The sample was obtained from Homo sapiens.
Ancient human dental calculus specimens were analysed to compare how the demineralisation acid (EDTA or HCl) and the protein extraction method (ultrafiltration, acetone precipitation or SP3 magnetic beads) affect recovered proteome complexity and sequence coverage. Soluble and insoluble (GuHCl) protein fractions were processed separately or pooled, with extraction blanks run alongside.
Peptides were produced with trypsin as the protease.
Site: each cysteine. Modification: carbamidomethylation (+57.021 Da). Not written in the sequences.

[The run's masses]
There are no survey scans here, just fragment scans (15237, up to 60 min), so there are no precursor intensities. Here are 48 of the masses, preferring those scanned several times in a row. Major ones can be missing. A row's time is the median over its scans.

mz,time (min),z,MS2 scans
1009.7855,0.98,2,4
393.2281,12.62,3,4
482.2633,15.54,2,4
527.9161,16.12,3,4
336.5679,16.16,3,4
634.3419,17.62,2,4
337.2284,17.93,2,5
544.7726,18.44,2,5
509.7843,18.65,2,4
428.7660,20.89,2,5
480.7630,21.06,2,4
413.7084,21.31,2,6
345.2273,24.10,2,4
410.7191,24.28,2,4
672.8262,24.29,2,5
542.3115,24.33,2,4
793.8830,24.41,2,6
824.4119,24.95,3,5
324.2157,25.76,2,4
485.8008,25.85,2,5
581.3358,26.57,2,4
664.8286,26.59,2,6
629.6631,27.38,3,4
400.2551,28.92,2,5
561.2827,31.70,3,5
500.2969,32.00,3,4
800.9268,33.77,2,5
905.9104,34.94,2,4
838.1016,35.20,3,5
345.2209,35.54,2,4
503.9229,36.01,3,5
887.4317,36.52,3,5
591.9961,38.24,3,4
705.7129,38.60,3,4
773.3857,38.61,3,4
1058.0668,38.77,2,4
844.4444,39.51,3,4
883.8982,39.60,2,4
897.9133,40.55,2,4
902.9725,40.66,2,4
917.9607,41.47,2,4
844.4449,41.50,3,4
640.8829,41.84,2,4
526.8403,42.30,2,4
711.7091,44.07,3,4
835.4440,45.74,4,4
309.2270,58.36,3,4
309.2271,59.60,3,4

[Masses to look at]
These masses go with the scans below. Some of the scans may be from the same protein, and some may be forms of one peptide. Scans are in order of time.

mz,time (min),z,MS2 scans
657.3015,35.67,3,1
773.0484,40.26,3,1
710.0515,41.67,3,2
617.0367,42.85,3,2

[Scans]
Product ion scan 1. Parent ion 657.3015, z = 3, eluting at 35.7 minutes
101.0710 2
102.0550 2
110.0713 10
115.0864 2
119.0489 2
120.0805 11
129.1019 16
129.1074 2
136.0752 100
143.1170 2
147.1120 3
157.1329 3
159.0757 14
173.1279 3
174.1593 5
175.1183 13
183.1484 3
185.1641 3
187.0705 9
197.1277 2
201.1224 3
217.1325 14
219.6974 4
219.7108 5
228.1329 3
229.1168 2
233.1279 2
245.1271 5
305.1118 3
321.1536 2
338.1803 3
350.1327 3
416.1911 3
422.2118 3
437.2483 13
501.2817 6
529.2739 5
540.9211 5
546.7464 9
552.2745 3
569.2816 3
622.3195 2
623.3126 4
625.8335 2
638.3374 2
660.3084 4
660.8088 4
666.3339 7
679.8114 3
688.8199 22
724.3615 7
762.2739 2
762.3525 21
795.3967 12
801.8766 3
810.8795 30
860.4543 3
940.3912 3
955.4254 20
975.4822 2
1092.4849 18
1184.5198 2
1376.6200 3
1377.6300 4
Call: FGGAGGFGTGGFGGGFGGSFSGK (confidence 40%)
From: Keratin, type II cytoskeletal 4 (KRT4, P19013) (or a close relative), a common contaminant, if the peptide is right
Peak labels: 120.0805 [imm. F], 129.1019 [y1-H2O], 147.1120 [y1], 422.2118 [y9++], 660.3084 [y15++], 660.8088 [y15++ M+1], 679.8114 [y16-H2O++], 688.8199 [y16++], 762.3525 [y17++], 1184.5198 [b15], 1376.6200 [y16], 1377.6300 [y16 M+1]

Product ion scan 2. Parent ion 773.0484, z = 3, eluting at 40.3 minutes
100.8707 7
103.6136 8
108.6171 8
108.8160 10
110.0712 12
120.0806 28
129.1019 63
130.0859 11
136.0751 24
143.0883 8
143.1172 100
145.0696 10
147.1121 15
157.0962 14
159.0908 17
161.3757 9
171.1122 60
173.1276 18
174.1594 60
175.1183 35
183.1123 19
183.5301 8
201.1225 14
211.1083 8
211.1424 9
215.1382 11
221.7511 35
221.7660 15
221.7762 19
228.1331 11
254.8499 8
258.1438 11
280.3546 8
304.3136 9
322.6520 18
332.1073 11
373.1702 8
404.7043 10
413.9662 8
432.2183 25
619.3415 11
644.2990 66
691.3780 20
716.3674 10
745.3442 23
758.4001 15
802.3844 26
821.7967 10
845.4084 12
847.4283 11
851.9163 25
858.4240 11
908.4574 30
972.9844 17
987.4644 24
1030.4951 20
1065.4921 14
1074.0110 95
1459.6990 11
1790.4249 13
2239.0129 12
Call: AVSN(deam)EIVRFPTDQ(deam)LTPDQER (confidence 99%)
From: Myeloperoxidase (MPO, P05164)
Peak labels: 120.0806 [imm. F], 143.1172 [a2], 171.1122 [b2], 175.1183 [y1], 215.1382 [internal LT], 258.1438 [b3], 322.6520 [y5++], 332.1073 [internal SN(deam)E], 373.1702 [b4], 432.2183 [y3], 644.2990 [y5], 745.3442 [y6], 802.3844 [y13++], 851.9163 [y14++], 858.4240 [y7], 908.4574 [y15++], 972.9844 [y16++], 987.4644 [y8], 1030.4951 [y17++], 1065.4921 [y18-NH3++], 1074.0110 [y18++], 1459.6990 [b13]

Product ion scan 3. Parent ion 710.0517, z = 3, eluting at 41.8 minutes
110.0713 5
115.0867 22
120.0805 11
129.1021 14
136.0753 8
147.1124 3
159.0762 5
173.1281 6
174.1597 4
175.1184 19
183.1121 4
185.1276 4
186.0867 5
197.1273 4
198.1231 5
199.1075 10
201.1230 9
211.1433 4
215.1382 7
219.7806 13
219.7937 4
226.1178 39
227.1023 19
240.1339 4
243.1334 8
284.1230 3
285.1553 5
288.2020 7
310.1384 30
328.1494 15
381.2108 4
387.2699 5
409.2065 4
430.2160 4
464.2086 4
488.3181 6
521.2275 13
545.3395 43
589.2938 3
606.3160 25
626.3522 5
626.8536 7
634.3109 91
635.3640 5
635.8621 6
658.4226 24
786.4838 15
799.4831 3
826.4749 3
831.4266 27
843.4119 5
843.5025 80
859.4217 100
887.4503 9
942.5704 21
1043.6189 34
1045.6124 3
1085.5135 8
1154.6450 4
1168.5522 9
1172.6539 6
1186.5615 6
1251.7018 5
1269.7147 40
Call: RFCGLPQPETVGQLGTVLR (confidence 99%)
From: Myeloperoxidase (MPO, P05164)
Peak labels: 120.0805 [imm. F], 159.0762 [internal GT], 173.1281 [internal TV-CO], 175.1184 [y1], 183.1121 [internal TV-H2O], 186.0867 [internal GQ], 198.1231 [internal PQ-CO], 199.1075 [internal PE-CO], 201.1230 [internal TV], 211.1433 [internal LP], 226.1178 [internal PQ], 227.1023 [internal PE], 285.1553 [internal VGQ], 288.2020 [y2], 310.1384 [internal PET-H2O], 328.1494 [internal PET], 387.2699 [y3], 430.2160 [b7++], 464.2086 [b3], 488.3181 [y4], 521.2275 [b4], 545.3395 [y5], 606.3160 [a5], 626.3522 [y12-H2O++], 626.8536 [y12-H2O++ M+1], 634.3109 [b5], 635.3640 [y12++], 635.8621 [y12++ M+1], 658.4226 [y6], 786.4838 [y7], 826.4749 [y8-NH3], 831.4266 [a7], 843.5025 [y8], 859.4217 [b7], 942.5704 [y9], 1043.6189 [y10], 1085.5135 [b9], 1154.6450 [y11-H2O], 1168.5522 [b10-H2O], 1172.6539 [y11], 1186.5615 [b10], 1251.7018 [y12-H2O], 1269.7147 [y12]

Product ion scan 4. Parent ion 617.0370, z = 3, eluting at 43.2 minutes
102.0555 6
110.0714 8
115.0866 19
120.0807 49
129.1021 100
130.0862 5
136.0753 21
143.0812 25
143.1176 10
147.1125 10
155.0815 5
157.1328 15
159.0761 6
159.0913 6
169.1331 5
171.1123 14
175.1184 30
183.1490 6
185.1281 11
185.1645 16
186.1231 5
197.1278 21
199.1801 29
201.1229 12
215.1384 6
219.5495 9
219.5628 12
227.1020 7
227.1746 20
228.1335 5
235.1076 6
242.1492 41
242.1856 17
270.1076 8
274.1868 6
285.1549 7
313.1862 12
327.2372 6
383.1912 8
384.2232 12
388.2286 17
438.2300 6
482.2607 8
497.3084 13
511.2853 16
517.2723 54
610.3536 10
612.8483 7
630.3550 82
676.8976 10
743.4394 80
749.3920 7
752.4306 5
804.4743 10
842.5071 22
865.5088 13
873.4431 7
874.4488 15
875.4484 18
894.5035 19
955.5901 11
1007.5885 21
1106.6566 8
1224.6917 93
Call: unidentified

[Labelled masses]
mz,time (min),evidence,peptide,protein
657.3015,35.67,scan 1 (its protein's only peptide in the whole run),FGGAGGFGTGGFGGGFGGSFSGK (only a guess),"KRT4 (or a close relative), a contaminant, if the peptide is right (rests on one peptide)"
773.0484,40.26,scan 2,AVSN(deam)EIVRFPTDQ(deam)LTPDQER,MPO
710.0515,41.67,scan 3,RFCGLPQPETVGQLGTVLR,MPO
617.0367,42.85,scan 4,unknown,-

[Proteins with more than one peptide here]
- Scans 2 and 3: 2 peptides of Myeloperoxidase (MPO, P05164). These scans cover residues 229-248 and 604-622 of its 745 residues.